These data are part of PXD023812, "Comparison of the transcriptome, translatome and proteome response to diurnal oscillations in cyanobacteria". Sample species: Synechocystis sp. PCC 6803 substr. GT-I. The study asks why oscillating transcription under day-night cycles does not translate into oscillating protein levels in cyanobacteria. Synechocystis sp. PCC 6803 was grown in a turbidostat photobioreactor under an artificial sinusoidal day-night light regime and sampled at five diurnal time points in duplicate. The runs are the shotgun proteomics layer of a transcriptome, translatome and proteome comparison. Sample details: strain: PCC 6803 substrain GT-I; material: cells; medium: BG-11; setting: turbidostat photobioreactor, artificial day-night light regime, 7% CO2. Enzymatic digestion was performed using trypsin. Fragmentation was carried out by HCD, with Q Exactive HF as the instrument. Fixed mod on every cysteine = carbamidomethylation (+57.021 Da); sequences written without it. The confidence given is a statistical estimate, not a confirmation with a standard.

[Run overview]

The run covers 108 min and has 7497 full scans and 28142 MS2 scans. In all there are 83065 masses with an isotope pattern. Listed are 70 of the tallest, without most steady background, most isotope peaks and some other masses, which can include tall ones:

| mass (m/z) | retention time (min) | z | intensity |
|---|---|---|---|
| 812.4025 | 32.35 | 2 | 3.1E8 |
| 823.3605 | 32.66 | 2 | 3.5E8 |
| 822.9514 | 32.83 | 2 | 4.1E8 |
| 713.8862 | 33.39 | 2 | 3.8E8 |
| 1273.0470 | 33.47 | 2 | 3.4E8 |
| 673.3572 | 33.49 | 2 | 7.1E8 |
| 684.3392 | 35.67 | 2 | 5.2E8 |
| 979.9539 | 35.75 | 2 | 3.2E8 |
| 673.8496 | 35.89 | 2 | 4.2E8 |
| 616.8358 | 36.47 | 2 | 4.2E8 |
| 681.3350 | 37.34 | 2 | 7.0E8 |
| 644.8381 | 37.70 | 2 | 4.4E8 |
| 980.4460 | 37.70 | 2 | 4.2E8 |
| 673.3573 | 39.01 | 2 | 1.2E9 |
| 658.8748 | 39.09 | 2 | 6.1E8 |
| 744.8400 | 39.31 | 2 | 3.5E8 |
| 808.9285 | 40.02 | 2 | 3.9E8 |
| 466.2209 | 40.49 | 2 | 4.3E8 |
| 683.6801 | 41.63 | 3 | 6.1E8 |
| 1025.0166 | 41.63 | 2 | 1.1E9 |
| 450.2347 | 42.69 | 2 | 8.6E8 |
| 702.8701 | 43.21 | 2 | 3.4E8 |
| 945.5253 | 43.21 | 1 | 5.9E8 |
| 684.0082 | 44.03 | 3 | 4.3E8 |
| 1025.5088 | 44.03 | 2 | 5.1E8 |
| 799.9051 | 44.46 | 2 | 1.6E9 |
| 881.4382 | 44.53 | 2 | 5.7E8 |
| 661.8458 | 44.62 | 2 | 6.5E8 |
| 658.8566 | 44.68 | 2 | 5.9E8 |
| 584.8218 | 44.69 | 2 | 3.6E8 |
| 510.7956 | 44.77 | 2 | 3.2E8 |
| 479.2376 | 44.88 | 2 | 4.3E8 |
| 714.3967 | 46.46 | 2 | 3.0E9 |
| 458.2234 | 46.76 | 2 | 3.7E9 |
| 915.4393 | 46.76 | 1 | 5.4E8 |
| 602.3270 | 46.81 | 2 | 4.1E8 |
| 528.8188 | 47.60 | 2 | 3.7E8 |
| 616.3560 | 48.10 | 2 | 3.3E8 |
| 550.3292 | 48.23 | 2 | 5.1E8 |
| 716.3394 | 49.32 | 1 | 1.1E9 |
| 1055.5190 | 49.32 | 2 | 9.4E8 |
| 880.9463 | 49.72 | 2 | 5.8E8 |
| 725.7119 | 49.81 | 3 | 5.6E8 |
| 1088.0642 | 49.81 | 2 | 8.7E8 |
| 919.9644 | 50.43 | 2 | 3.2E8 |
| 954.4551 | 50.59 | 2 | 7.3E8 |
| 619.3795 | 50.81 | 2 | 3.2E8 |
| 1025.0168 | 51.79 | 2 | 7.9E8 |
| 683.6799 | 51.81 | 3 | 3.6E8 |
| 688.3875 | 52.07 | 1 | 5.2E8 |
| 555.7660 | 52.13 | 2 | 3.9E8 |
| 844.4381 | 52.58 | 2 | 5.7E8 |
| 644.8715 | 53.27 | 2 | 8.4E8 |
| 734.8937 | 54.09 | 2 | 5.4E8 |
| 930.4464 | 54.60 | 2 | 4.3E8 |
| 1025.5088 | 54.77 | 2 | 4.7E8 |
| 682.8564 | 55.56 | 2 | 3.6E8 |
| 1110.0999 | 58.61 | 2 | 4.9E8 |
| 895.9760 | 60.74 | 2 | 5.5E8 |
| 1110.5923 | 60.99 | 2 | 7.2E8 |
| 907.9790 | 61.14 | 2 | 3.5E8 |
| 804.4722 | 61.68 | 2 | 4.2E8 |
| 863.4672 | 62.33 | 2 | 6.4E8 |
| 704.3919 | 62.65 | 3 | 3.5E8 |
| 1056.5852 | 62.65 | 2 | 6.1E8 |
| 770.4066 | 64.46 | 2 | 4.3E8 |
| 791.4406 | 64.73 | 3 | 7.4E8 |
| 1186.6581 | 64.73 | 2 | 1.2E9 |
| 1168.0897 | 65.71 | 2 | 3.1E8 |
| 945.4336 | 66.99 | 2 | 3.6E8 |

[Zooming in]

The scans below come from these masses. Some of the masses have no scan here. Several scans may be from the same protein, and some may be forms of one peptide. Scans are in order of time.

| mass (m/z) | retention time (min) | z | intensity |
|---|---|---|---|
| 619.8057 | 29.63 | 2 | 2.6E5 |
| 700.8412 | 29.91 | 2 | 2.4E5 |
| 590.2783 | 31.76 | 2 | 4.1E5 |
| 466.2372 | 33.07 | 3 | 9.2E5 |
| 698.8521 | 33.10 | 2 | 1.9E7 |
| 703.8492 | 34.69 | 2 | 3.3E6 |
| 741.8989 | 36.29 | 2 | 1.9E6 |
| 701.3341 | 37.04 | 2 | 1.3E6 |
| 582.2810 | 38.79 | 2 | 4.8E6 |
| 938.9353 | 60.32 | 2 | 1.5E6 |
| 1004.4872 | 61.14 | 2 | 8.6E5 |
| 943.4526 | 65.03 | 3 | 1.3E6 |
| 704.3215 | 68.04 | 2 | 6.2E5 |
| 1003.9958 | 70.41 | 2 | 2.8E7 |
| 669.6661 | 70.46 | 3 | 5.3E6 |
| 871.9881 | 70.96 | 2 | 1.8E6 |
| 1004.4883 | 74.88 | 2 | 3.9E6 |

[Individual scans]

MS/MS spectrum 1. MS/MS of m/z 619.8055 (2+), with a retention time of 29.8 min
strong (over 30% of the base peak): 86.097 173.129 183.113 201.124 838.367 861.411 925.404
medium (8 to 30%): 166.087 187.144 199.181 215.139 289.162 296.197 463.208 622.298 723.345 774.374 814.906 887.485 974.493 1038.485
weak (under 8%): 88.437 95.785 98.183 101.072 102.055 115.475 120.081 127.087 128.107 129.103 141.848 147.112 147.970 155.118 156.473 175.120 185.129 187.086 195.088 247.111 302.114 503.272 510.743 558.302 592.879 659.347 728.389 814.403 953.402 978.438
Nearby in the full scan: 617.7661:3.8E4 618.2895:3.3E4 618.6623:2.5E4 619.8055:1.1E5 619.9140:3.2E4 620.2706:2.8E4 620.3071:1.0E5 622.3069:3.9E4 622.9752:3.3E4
Assignment: VTLSN(deam)TSM(ox)VGGR (confidence 99%)
Matched peaks: immonium L/I (86.10), y9 (925.40), b2 (201.12), b2-H2O (183.11), y9-CH4SO (861.41), y8 (838.37), a2 (173.13), b3-H2O (296.20), y10 (1038.49), TL internal (215.14), y9^2+ (463.21), y7 (723.35), TL-CO internal (187.14), y8-CH4SO (774.37), y6 (622.30), y10-CH4SO (974.49), y3 (289.16), y7-CH4SO (659.35), y1 (175.12), M(ox)V internal (247.11), y6-CH4SO (558.30), y10-H2O^2+ (510.74)

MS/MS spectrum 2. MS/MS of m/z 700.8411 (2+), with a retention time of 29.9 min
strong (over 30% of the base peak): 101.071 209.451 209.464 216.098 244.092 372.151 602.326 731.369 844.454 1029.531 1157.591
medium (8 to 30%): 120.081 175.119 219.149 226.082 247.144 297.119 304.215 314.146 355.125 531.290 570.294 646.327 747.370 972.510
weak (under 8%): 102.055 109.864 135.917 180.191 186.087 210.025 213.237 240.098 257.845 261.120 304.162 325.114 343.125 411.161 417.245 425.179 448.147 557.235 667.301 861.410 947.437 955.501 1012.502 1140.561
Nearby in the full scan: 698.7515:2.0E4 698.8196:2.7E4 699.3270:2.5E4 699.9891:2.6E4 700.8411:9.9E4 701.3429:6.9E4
Assignment: NEQGQIEANLER (confidence 99%)
Matched peaks: y9 (1029.53), y6 (731.37), y7 (844.45), y5 (602.33), b2 (244.09), immonium Q (101.07), y10 (1157.59), b3 (372.15), a2 (216.10), y1 (175.12), y8 (972.51), y10-H2O^2+ (570.29), QGQ internal (314.15), b2-H2O (226.08), b3-NH3 (355.13), y4 (531.29), QG internal (186.09), y10-NH3 (1140.56), b5 (557.24), y9-NH3 (1012.50), y2 (304.16), immonium E (102.06), y3 (417.25), b4-H2O (411.16)

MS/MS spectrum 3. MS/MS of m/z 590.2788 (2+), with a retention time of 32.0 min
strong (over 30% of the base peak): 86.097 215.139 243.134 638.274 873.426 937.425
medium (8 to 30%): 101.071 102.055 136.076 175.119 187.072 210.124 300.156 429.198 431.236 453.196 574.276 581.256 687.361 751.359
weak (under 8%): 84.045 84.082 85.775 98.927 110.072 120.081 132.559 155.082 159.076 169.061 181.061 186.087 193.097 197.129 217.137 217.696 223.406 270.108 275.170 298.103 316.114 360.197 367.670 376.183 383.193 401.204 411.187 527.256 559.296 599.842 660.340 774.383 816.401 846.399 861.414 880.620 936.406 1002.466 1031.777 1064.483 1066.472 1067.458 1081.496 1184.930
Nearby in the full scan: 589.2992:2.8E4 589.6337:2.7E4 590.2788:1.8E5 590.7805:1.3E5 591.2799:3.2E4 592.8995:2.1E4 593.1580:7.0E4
Assignment: LEGELGQMM(ox)R (confidence 50%); or LEGELGQM(ox)MR (confidence 50%)
Matched peaks, taking the likeliest candidate: immonium L/I (86.10), a2 (215.14), b2 (243.13), y8 (937.43), y8-CH4SO (873.43), y5 (638.27), y6 (751.36), y5-CH4SO (574.28), b3 (300.16), y6-CH4SO (687.36), y1 (175.12), EG internal (187.07), immonium E (102.06), b4 (429.20), y3 (453.20), immonium Q (101.07), y4 (581.26), y9 (1066.47), y9-CH4SO (1002.47), y6^2+ (376.18), EGE internal (316.11), EGE-H2O internal (298.10), a4 (401.20), immonium E-H2O (84.05), y7-CH4SO (816.40), EG-CO internal (159.08), EG-H2O internal (169.06), b4-H2O (411.19), y6-NH3^2+ (367.67), GQ internal (186.09)

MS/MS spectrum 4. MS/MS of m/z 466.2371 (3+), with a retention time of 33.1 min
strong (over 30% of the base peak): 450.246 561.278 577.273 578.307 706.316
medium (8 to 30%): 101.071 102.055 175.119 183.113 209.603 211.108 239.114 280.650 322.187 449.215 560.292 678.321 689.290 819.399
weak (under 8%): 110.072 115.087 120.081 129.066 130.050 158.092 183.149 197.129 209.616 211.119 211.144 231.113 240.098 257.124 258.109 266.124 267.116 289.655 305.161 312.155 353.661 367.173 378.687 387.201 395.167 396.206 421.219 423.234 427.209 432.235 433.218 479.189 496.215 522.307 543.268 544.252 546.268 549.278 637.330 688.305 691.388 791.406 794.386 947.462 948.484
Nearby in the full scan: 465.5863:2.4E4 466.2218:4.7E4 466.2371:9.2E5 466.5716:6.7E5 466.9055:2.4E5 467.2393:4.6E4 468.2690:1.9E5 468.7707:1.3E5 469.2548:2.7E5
Assignment: (pyro)-QVTHQEIQQFR (confidence 99%)
Matched peaks: b6 (706.32), y4 (578.31), y3 (450.25), y4-NH3 (561.28), b5 (577.27), a2 (183.11), y1 (175.12), y2 (322.19), immonium Q (101.07), b4 (449.22), b7 (819.40), immonium E (102.06), TH internal (239.11), a6 (678.32), b2 (211.11), b6-NH3 (689.29), y4-H2O (560.29), y3-NH3 (433.22), b6^2+ (353.66), y5 (691.39), y1-NH3 (158.09), immonium F (120.08), immonium H (110.07), y2-NH3 (305.16), b3 (312.16), a4 (421.22), THQE internal (496.22), QE-H2O internal (240.10), y3-H2O (432.24), HQE internal (395.17), y9^3+ (396.21), THQ internal (367.17), QE internal (258.11), HQ internal (266.12), a7 (791.41), y7 (948.48), a5 (549.28), QQ internal (257.12), b6-H2O (688.31), TH-CO internal (211.12), b8 (947.46), y4^2+ (289.66)

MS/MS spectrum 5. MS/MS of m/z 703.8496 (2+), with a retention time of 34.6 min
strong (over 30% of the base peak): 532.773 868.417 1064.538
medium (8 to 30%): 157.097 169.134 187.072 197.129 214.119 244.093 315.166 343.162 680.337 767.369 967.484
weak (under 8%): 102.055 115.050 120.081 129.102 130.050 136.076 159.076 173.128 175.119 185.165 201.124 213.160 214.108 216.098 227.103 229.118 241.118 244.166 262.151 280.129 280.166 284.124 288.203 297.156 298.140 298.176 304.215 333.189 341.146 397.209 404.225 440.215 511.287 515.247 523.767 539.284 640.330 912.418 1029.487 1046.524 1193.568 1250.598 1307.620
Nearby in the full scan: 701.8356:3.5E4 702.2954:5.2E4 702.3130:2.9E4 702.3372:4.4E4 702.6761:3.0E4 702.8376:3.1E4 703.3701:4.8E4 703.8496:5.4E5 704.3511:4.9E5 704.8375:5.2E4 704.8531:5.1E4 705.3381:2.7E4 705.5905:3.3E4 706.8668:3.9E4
Assignment: VGGEPVTSFEAASR (confidence 99%)
Matched peaks: y10 (1064.54), y8 (868.42), y10^2+ (532.77), a4 (315.17), b4 (343.16), b3 (214.12), y7 (767.37), GGE internal (244.09), PV-CO internal (169.13), PV internal (197.13), GE internal (187.07), y9 (967.48), y6 (680.34), b2 (157.10), y4 (404.23), PVT internal (298.18), y10-H2O^2+ (523.77), y1 (175.12), y13 (1307.62), y3 (333.19), immonium E (102.06), GG internal (115.05), b6 (539.28), GEP internal (284.12), b5 (440.22), y12 (1250.60), y2 (262.15), VT internal (201.12), a2 (129.10), PVT-H2O internal (280.17), GGEP internal (341.15), y10-H2O (1046.52), VT-CO internal (173.13), AS internal (159.08), a6 (511.29), immonium F (120.08), b7 (640.33), EP internal (227.10)

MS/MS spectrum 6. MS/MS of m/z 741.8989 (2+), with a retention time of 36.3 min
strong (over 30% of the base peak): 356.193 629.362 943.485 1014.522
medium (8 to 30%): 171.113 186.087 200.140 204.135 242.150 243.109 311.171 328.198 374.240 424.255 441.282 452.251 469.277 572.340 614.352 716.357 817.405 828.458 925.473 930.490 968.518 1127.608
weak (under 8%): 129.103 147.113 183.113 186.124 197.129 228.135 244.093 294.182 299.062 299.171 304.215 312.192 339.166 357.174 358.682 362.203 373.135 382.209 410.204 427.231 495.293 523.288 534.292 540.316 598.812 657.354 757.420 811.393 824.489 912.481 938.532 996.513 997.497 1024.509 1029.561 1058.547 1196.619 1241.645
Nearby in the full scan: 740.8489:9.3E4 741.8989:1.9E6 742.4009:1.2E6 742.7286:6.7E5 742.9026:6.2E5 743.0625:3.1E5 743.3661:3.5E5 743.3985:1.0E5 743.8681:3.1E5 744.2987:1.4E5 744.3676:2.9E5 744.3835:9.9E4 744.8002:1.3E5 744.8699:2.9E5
Assignment: LGANIAS(fo)AQGPTGLGK (confidence 90%)
Matched peaks: y11 (1014.52), y10 (943.49), b4 (356.19), y7 (629.36), a5 (441.28), b2 (171.11), y2 (204.14), b5 (469.28), y12 (1127.61), GAN internal (243.11), b5-NH3 (452.25), y6 (572.34), a4 (328.20), NI-CO internal (200.14), y9 (828.46), AN internal (186.09), y4 (374.24), y10-H2O (925.47), b3 (242.15), NI internal (228.14), b4-NH3 (339.17), y13 (1241.65), ANI internal (299.17), y8 (757.42), y1-H2O (129.10), y1 (147.11), y11-NH3 (997.50), b6-NH3 (523.29), y11-H2O (996.51), y2-H2O (186.12), b6 (540.32)

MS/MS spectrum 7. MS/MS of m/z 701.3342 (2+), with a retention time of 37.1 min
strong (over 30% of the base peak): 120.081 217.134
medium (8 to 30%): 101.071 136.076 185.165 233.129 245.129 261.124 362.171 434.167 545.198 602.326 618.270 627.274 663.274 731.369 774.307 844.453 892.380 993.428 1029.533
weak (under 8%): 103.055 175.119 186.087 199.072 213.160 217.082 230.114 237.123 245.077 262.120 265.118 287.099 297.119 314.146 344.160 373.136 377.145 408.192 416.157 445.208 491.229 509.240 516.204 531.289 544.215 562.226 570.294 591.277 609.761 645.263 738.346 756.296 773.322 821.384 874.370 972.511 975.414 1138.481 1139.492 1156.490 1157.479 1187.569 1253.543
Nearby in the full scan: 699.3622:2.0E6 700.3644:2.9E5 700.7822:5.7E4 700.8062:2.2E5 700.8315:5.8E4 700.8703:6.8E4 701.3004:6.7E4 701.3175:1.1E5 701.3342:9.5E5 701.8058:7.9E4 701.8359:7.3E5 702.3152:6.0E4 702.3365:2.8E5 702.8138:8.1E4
Compared with scan 2, the neutral mass is about 0.99 Da heavier. Shared peaks include that scan's y1, y4, y5, y6, y7, y8 and y9. Moved by the same mass: that scan's b2 to 245.08, b3 to 373.14.
Assignment: N(deam)EQGQIEANLER (confidence 98%)
Matched peaks: y6 (731.37), y9 (1029.53), y7 (844.45), immonium Q (101.07), y5 (602.33), b2 (245.08), y10-H2O^2+ (570.29), a2 (217.08), y1 (175.12), y8 (972.51), b3 (373.14), y4 (531.29)

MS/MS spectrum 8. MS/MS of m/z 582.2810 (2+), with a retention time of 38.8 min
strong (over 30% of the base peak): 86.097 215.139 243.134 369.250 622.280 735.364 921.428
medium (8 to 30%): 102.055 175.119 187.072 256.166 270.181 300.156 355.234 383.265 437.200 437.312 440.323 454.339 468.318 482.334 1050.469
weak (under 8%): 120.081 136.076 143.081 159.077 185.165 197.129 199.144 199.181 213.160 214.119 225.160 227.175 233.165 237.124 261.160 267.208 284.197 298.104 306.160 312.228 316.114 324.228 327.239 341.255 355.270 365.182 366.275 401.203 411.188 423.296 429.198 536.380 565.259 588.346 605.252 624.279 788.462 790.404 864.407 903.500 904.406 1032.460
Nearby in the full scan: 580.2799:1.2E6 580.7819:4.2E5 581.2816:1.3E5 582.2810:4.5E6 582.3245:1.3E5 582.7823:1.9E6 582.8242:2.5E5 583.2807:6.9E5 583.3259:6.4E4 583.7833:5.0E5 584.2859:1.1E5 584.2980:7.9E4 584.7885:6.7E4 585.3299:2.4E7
Assignment: LEGELGQMMR (confidence 99%)
Matched peaks: immonium L/I (86.10), y8 (921.43), a2 (215.14), y5 (622.28), b2 (243.13), y6 (735.36), y9 (1050.47), b3 (300.16), y1 (175.12), y3 (437.20), immonium E (102.06), EG internal (187.07), y7 (864.41), b4 (429.20), y4 (565.26), EGE internal (316.11), a4 (401.20), y2 (306.16), EGE-H2O internal (298.10), b4-H2O (411.19), y9-H2O (1032.46), y8-NH3 (904.41), y5-NH3 (605.25), EG-CO internal (159.08)

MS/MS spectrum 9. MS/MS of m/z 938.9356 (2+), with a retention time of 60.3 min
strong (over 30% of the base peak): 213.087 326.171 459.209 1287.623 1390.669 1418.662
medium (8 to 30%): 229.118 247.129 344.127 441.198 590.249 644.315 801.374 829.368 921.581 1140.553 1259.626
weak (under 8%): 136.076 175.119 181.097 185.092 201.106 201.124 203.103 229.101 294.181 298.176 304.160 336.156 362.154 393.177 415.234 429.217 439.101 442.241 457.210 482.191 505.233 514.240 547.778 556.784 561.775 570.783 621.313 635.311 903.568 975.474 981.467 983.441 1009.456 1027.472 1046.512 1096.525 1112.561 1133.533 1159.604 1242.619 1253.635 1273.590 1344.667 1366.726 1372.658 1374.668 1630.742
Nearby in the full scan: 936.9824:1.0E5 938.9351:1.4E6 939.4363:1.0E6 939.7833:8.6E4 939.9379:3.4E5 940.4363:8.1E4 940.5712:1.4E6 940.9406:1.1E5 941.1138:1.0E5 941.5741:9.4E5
Assignment: GIDRETEPT(fo)LFMPDLD (confidence 50%); or GIDRET(fo)EPTLFMPDLD (confidence 35%); or something else (confidence 15%)
Matched peaks, taking the likeliest candidate: b12 (1418.66), y4 (459.21), PD internal (213.09), a12 (1390.67), b11 (1287.62), PDL internal (326.17), b10 (1140.55), y5 (590.25), a11 (1259.63), y2 (247.13), b7 (801.37), MPD internal (344.13), y2-H2O (229.12), y4-H2O (441.20), b11^2+ (644.32), PD-CO internal (185.09), a10 (1112.56), b9 (1027.47), b10^2+ (570.78), b10-H2O^2+ (561.78), b14 (1630.74), MPDL internal (457.21), b11-H2O^2+ (635.31), b9-H2O (1009.46), y3 (362.15), b9^2+ (514.24), b9-H2O^2+ (505.23), MP internal (229.10), b4 (442.24), MP-CO internal (201.11)

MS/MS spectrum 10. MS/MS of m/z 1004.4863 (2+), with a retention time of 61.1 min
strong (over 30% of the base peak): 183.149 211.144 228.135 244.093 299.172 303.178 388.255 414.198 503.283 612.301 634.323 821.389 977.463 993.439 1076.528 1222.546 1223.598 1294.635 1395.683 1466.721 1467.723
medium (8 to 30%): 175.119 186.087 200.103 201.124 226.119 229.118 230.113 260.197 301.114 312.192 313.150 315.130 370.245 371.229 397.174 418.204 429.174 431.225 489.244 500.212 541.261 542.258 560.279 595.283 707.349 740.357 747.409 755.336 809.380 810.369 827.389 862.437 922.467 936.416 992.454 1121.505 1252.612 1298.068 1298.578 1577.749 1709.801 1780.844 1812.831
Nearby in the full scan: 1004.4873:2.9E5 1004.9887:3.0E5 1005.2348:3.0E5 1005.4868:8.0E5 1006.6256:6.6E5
Assignment: INADQATAFVDDLMN(deam)QIK (confidence 99%)
Matched peaks: y10 (1223.60), y12 (1395.68), y4 (503.28), y11 (1294.64), b2 (228.14), y9 (1076.53), y8 (977.46), y13 isotope (1467.72), y13 (1466.72), y3 (388.26), y10^2+ (612.30), y5 (634.32), b4 (414.20), DQ internal (244.09), b3 (299.17), b5 (542.26), ADQ internal (315.13), y7 (862.44), NA internal (186.09), y6 (747.41), NADQ internal (429.17), QA internal (200.10), DL-CO internal (201.12), NAD internal (301.11), y2 (260.20), y3-H2O (370.25), y3-NH3 (371.23), y14-NH3 (1577.75), DL internal (229.12), b6-H2O (595.28), y16 (1780.84), b4-NH3 (397.17), y15 (1709.80)

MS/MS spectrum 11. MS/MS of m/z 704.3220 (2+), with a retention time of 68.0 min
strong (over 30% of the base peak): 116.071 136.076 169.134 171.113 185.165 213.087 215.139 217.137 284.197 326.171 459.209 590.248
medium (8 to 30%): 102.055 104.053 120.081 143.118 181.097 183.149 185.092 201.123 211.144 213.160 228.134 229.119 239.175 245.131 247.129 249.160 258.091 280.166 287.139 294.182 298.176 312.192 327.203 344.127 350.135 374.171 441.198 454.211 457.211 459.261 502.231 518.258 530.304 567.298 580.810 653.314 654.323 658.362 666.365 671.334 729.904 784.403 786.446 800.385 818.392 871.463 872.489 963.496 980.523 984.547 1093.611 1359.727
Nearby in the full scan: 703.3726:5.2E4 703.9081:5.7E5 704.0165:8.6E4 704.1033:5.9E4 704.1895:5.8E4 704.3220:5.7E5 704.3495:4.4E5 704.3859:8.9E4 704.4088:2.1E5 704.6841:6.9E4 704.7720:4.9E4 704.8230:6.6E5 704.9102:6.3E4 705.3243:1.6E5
Assignment: ETEPTLFMPDLD (confidence 90%)
Matched peaks: b2-H2O (213.09), y4 (459.21), PDL internal (326.17), y5 (590.25), y2 (247.13), immonium F (120.08), MPD internal (344.13), a1 (102.06), y4-H2O (441.20), PTL-H2O internal (294.18), b7-H2O (800.39), immonium M (104.05), y2-H2O (229.12), MPDL internal (457.21), PTLF internal (459.26), b7 (818.39), b6-H2O (653.31), PTL internal (312.19)
Likely interfering peptide: VINLSPCPVLVVP (2+, m/z 703.91): y1 (116.07), b2 (213.16), y2 (215.14), b3 (327.20), b7 (784.40), b9 (980.52), b10 (1093.61)

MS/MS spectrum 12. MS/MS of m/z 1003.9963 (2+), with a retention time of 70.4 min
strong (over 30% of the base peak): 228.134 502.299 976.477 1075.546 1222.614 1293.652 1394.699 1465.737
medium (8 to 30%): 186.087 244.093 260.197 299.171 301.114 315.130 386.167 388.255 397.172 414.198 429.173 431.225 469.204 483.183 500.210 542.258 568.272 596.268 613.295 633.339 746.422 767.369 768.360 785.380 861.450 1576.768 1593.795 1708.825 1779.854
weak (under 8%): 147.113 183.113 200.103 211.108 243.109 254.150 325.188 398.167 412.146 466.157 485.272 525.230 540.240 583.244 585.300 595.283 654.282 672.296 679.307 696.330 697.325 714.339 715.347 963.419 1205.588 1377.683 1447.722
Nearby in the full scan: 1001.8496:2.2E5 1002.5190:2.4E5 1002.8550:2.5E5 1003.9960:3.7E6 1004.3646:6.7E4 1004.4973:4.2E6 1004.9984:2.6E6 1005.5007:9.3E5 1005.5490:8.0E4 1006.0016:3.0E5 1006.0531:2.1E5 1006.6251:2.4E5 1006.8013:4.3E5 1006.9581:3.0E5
Compared with scan 10, this peptide measures about 0.98 Da lighter. The peaks in common include that scan's b2, b3, b4, b5, y2 and y3. Shifted by that mass: that scan's y4 to 502.30, y5 to 633.34, y6 to 746.42, y7 to 861.45, y8 to 976.48.
Assignment: INADQATAFVDDLMNQIK (confidence 99%)
Matched peaks: y10 (1222.61), y12 (1394.70), y11 (1293.65), y9 (1075.55), b2 (228.13), y8 (976.48), y13 (1465.74), y4 (502.30), b3 (299.17), y6 (746.42), y5 (633.34), b4 (414.20), y7 (861.45), ADQ internal (315.13), NA internal (186.09), NADQ internal (429.17), b6 (613.30), NAD internal (301.11), DQ internal (244.09), y15 (1708.83), b5 (542.26), y14-NH3 (1576.77), b4-NH3 (397.17), y3 (388.26), ADQA internal (386.17), y16 (1779.85), b6-NH3 (596.27), y14 (1593.80), b8-H2O (767.37), y2 (260.20), b8 (785.38), b5-NH3 (525.23), y4-NH3 (485.27), b2-NH3 (211.11), y13-H2O (1447.72), y1 (147.11), y10-NH3 (1205.59), b7-H2O (696.33), NQ internal (243.11), QA internal (200.10), b7 (714.34), b6-H2O (595.28), y12-NH3 (1377.68), a6 (585.30)

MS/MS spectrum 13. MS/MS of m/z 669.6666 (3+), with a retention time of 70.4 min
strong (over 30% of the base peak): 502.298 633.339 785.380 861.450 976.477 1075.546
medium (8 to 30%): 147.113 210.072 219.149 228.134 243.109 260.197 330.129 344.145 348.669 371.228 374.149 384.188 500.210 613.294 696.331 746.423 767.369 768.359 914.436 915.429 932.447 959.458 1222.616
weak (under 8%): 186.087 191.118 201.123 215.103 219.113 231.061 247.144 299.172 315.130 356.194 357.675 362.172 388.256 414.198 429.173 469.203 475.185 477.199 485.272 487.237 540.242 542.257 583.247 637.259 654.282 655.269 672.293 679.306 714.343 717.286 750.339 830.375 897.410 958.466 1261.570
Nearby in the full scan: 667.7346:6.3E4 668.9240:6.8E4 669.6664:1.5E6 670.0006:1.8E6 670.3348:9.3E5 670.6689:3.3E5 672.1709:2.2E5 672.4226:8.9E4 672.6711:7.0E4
Same neutral mass as scan 12, in a different charge state and at about the same time. Recurring here: that scan's y3, y4, y5, y6, y7, y8, y9 and y10.
Assignment: INADQATAFVDDLMNQIK (confidence 99%)
Matched peaks: y8 (976.48), y5 (633.34), y4 (502.30), b8 (785.38), y7 (861.45), y9 (1075.55), y6 (746.42), b8-H2O (767.37), FV-CO internal (219.15), b7-H2O (696.33), y1 (147.11), b8-NH3 (768.36), b9 (932.45), b2 (228.13), y10 (1222.62), MNQ internal (374.15), y2 (260.20), NQ internal (243.11), b6 (613.29), VDD internal (330.13), DDL internal (344.15), b9-NH3 (915.43), y8-NH3 (959.46), b9-H2O (914.44), y3-NH3 (371.23), y4-NH3 (485.27), b5 (542.26), FV internal (247.14), b7 (714.34), y3 (388.26), VD internal (215.10), ADQ internal (315.13), LMNQ internal (487.24), FVDD internal (477.20), AF internal (219.11), y8-H2O (958.47), AF-CO internal (191.12), b4 (414.20), NADQ internal (429.17), FVD internal (362.17), NA internal (186.09), b12 (1261.57), NQI internal (356.19), b3 (299.17), DDLM internal (475.19), DD internal (231.06)

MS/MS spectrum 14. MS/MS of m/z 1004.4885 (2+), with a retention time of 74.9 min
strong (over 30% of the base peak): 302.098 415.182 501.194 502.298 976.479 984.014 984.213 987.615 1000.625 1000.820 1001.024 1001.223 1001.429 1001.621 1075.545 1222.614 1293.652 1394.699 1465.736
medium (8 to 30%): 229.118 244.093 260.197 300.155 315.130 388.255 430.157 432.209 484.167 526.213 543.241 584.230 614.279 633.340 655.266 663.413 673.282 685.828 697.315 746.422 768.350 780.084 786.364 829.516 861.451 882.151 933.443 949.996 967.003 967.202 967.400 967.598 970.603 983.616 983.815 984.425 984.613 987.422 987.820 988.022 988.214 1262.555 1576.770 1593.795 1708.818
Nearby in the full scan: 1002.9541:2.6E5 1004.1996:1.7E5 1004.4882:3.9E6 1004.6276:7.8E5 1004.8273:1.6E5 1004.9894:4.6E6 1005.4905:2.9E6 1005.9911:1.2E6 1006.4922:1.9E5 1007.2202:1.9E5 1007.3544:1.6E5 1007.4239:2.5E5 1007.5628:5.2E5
Compared with scan 12, this peptide measures about 0.98 Da heavier. The peaks in common include scan 12's y8, y9, y10, y11, y12, y13, y14 and y15. Shifted by that mass: scan 12's b2 to 229.12, b3 to 300.16, b4 to 415.18, b5 to 543.24, b6 to 614.28.
Assignment: IN(deam)ADQATAFVDDLMNQIK (confidence 98%)
Matched peaks: y10 (1222.61), y12 (1394.70), y11 (1293.65), y9 (1075.55), y8 (976.48), y13 (1465.74), N(deam)AD internal (302.10), y4 (502.30), b4 (415.18), y6 (746.42), y7 (861.45), DQ internal (244.09), N(deam)ADQ internal (430.16), y5 (633.34), b7-H2O (697.32), b2 (229.12), ADQ internal (315.13), b5 (543.24), y2 (260.20), b8 (786.36), b12 (1262.56), b6 (614.28), y14 (1593.80), b5-NH3 (526.21), b8-H2O (768.35), y14-NH3 (1576.77), y15 (1708.82), y3 (388.26), b3 (300.16)

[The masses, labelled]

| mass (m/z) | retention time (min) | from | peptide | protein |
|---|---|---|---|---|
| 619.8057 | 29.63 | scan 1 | VTLSN(deam)TSM(ox)VGGR | psbC |
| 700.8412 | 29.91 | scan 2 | NEQGQIEANLER | Slr0058 protein (Q55149) |
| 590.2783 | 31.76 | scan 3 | LEGELGQMM(ox)R (site uncertain) | Slr0848 protein (Q55436) |
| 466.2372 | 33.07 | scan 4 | (pyro)-QVTHQEIQQFR | Slr0848 protein (Q55436) |
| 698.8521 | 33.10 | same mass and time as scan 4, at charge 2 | (pyro)-QVTHQEIQQFR | Slr0848 protein (Q55436) |
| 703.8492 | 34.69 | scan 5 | VGGEPVTSFEAASR | L-threonylcarbamoyladenylate synthase (Q55667) |
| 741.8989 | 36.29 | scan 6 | LGANIAS(fo)AQGPTGLGK | psbC |
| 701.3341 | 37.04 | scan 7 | N(deam)EQGQIEANLER | Slr0058 protein (Q55149) |
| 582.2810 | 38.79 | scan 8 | LEGELGQMMR | Slr0848 protein (Q55436) |
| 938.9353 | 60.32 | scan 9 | GIDRETEPT(fo)LFMPDLD (site uncertain) | psbC |
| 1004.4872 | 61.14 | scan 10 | INADQATAFVDDLMN(deam)QIK | Slr0058 protein (Q55149) |
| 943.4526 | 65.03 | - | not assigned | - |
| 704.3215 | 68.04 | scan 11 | ETEPTLFMPDLD | psbC |
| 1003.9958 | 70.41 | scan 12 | INADQATAFVDDLMNQIK | Slr0058 protein (Q55149) |
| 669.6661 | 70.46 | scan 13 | INADQATAFVDDLMNQIK | Slr0058 protein (Q55149) |
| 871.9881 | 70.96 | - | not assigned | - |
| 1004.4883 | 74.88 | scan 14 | IN(deam)ADQATAFVDDLMNQIK | Slr0058 protein (Q55149) |

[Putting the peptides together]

- Scans 1, 6, 9 and 11: 4 peptides of Photosystem II CP43 reaction center protein (psbC, P09193). These scans cover residues 2-13, 311-326 and 445-460 of its 460 residues.
- Scans 2, 7, 10, 12, 13 and 14: 2 peptides of Slr0058 protein (slr0058, Q55149). These scans cover residues 73-102 of its 142 residues.
- Scans 3, 4 and 8: 2 peptides of Slr0848 protein (slr0848, Q55436). These scans cover residues 170-180 and 216-225 of its 277 residues.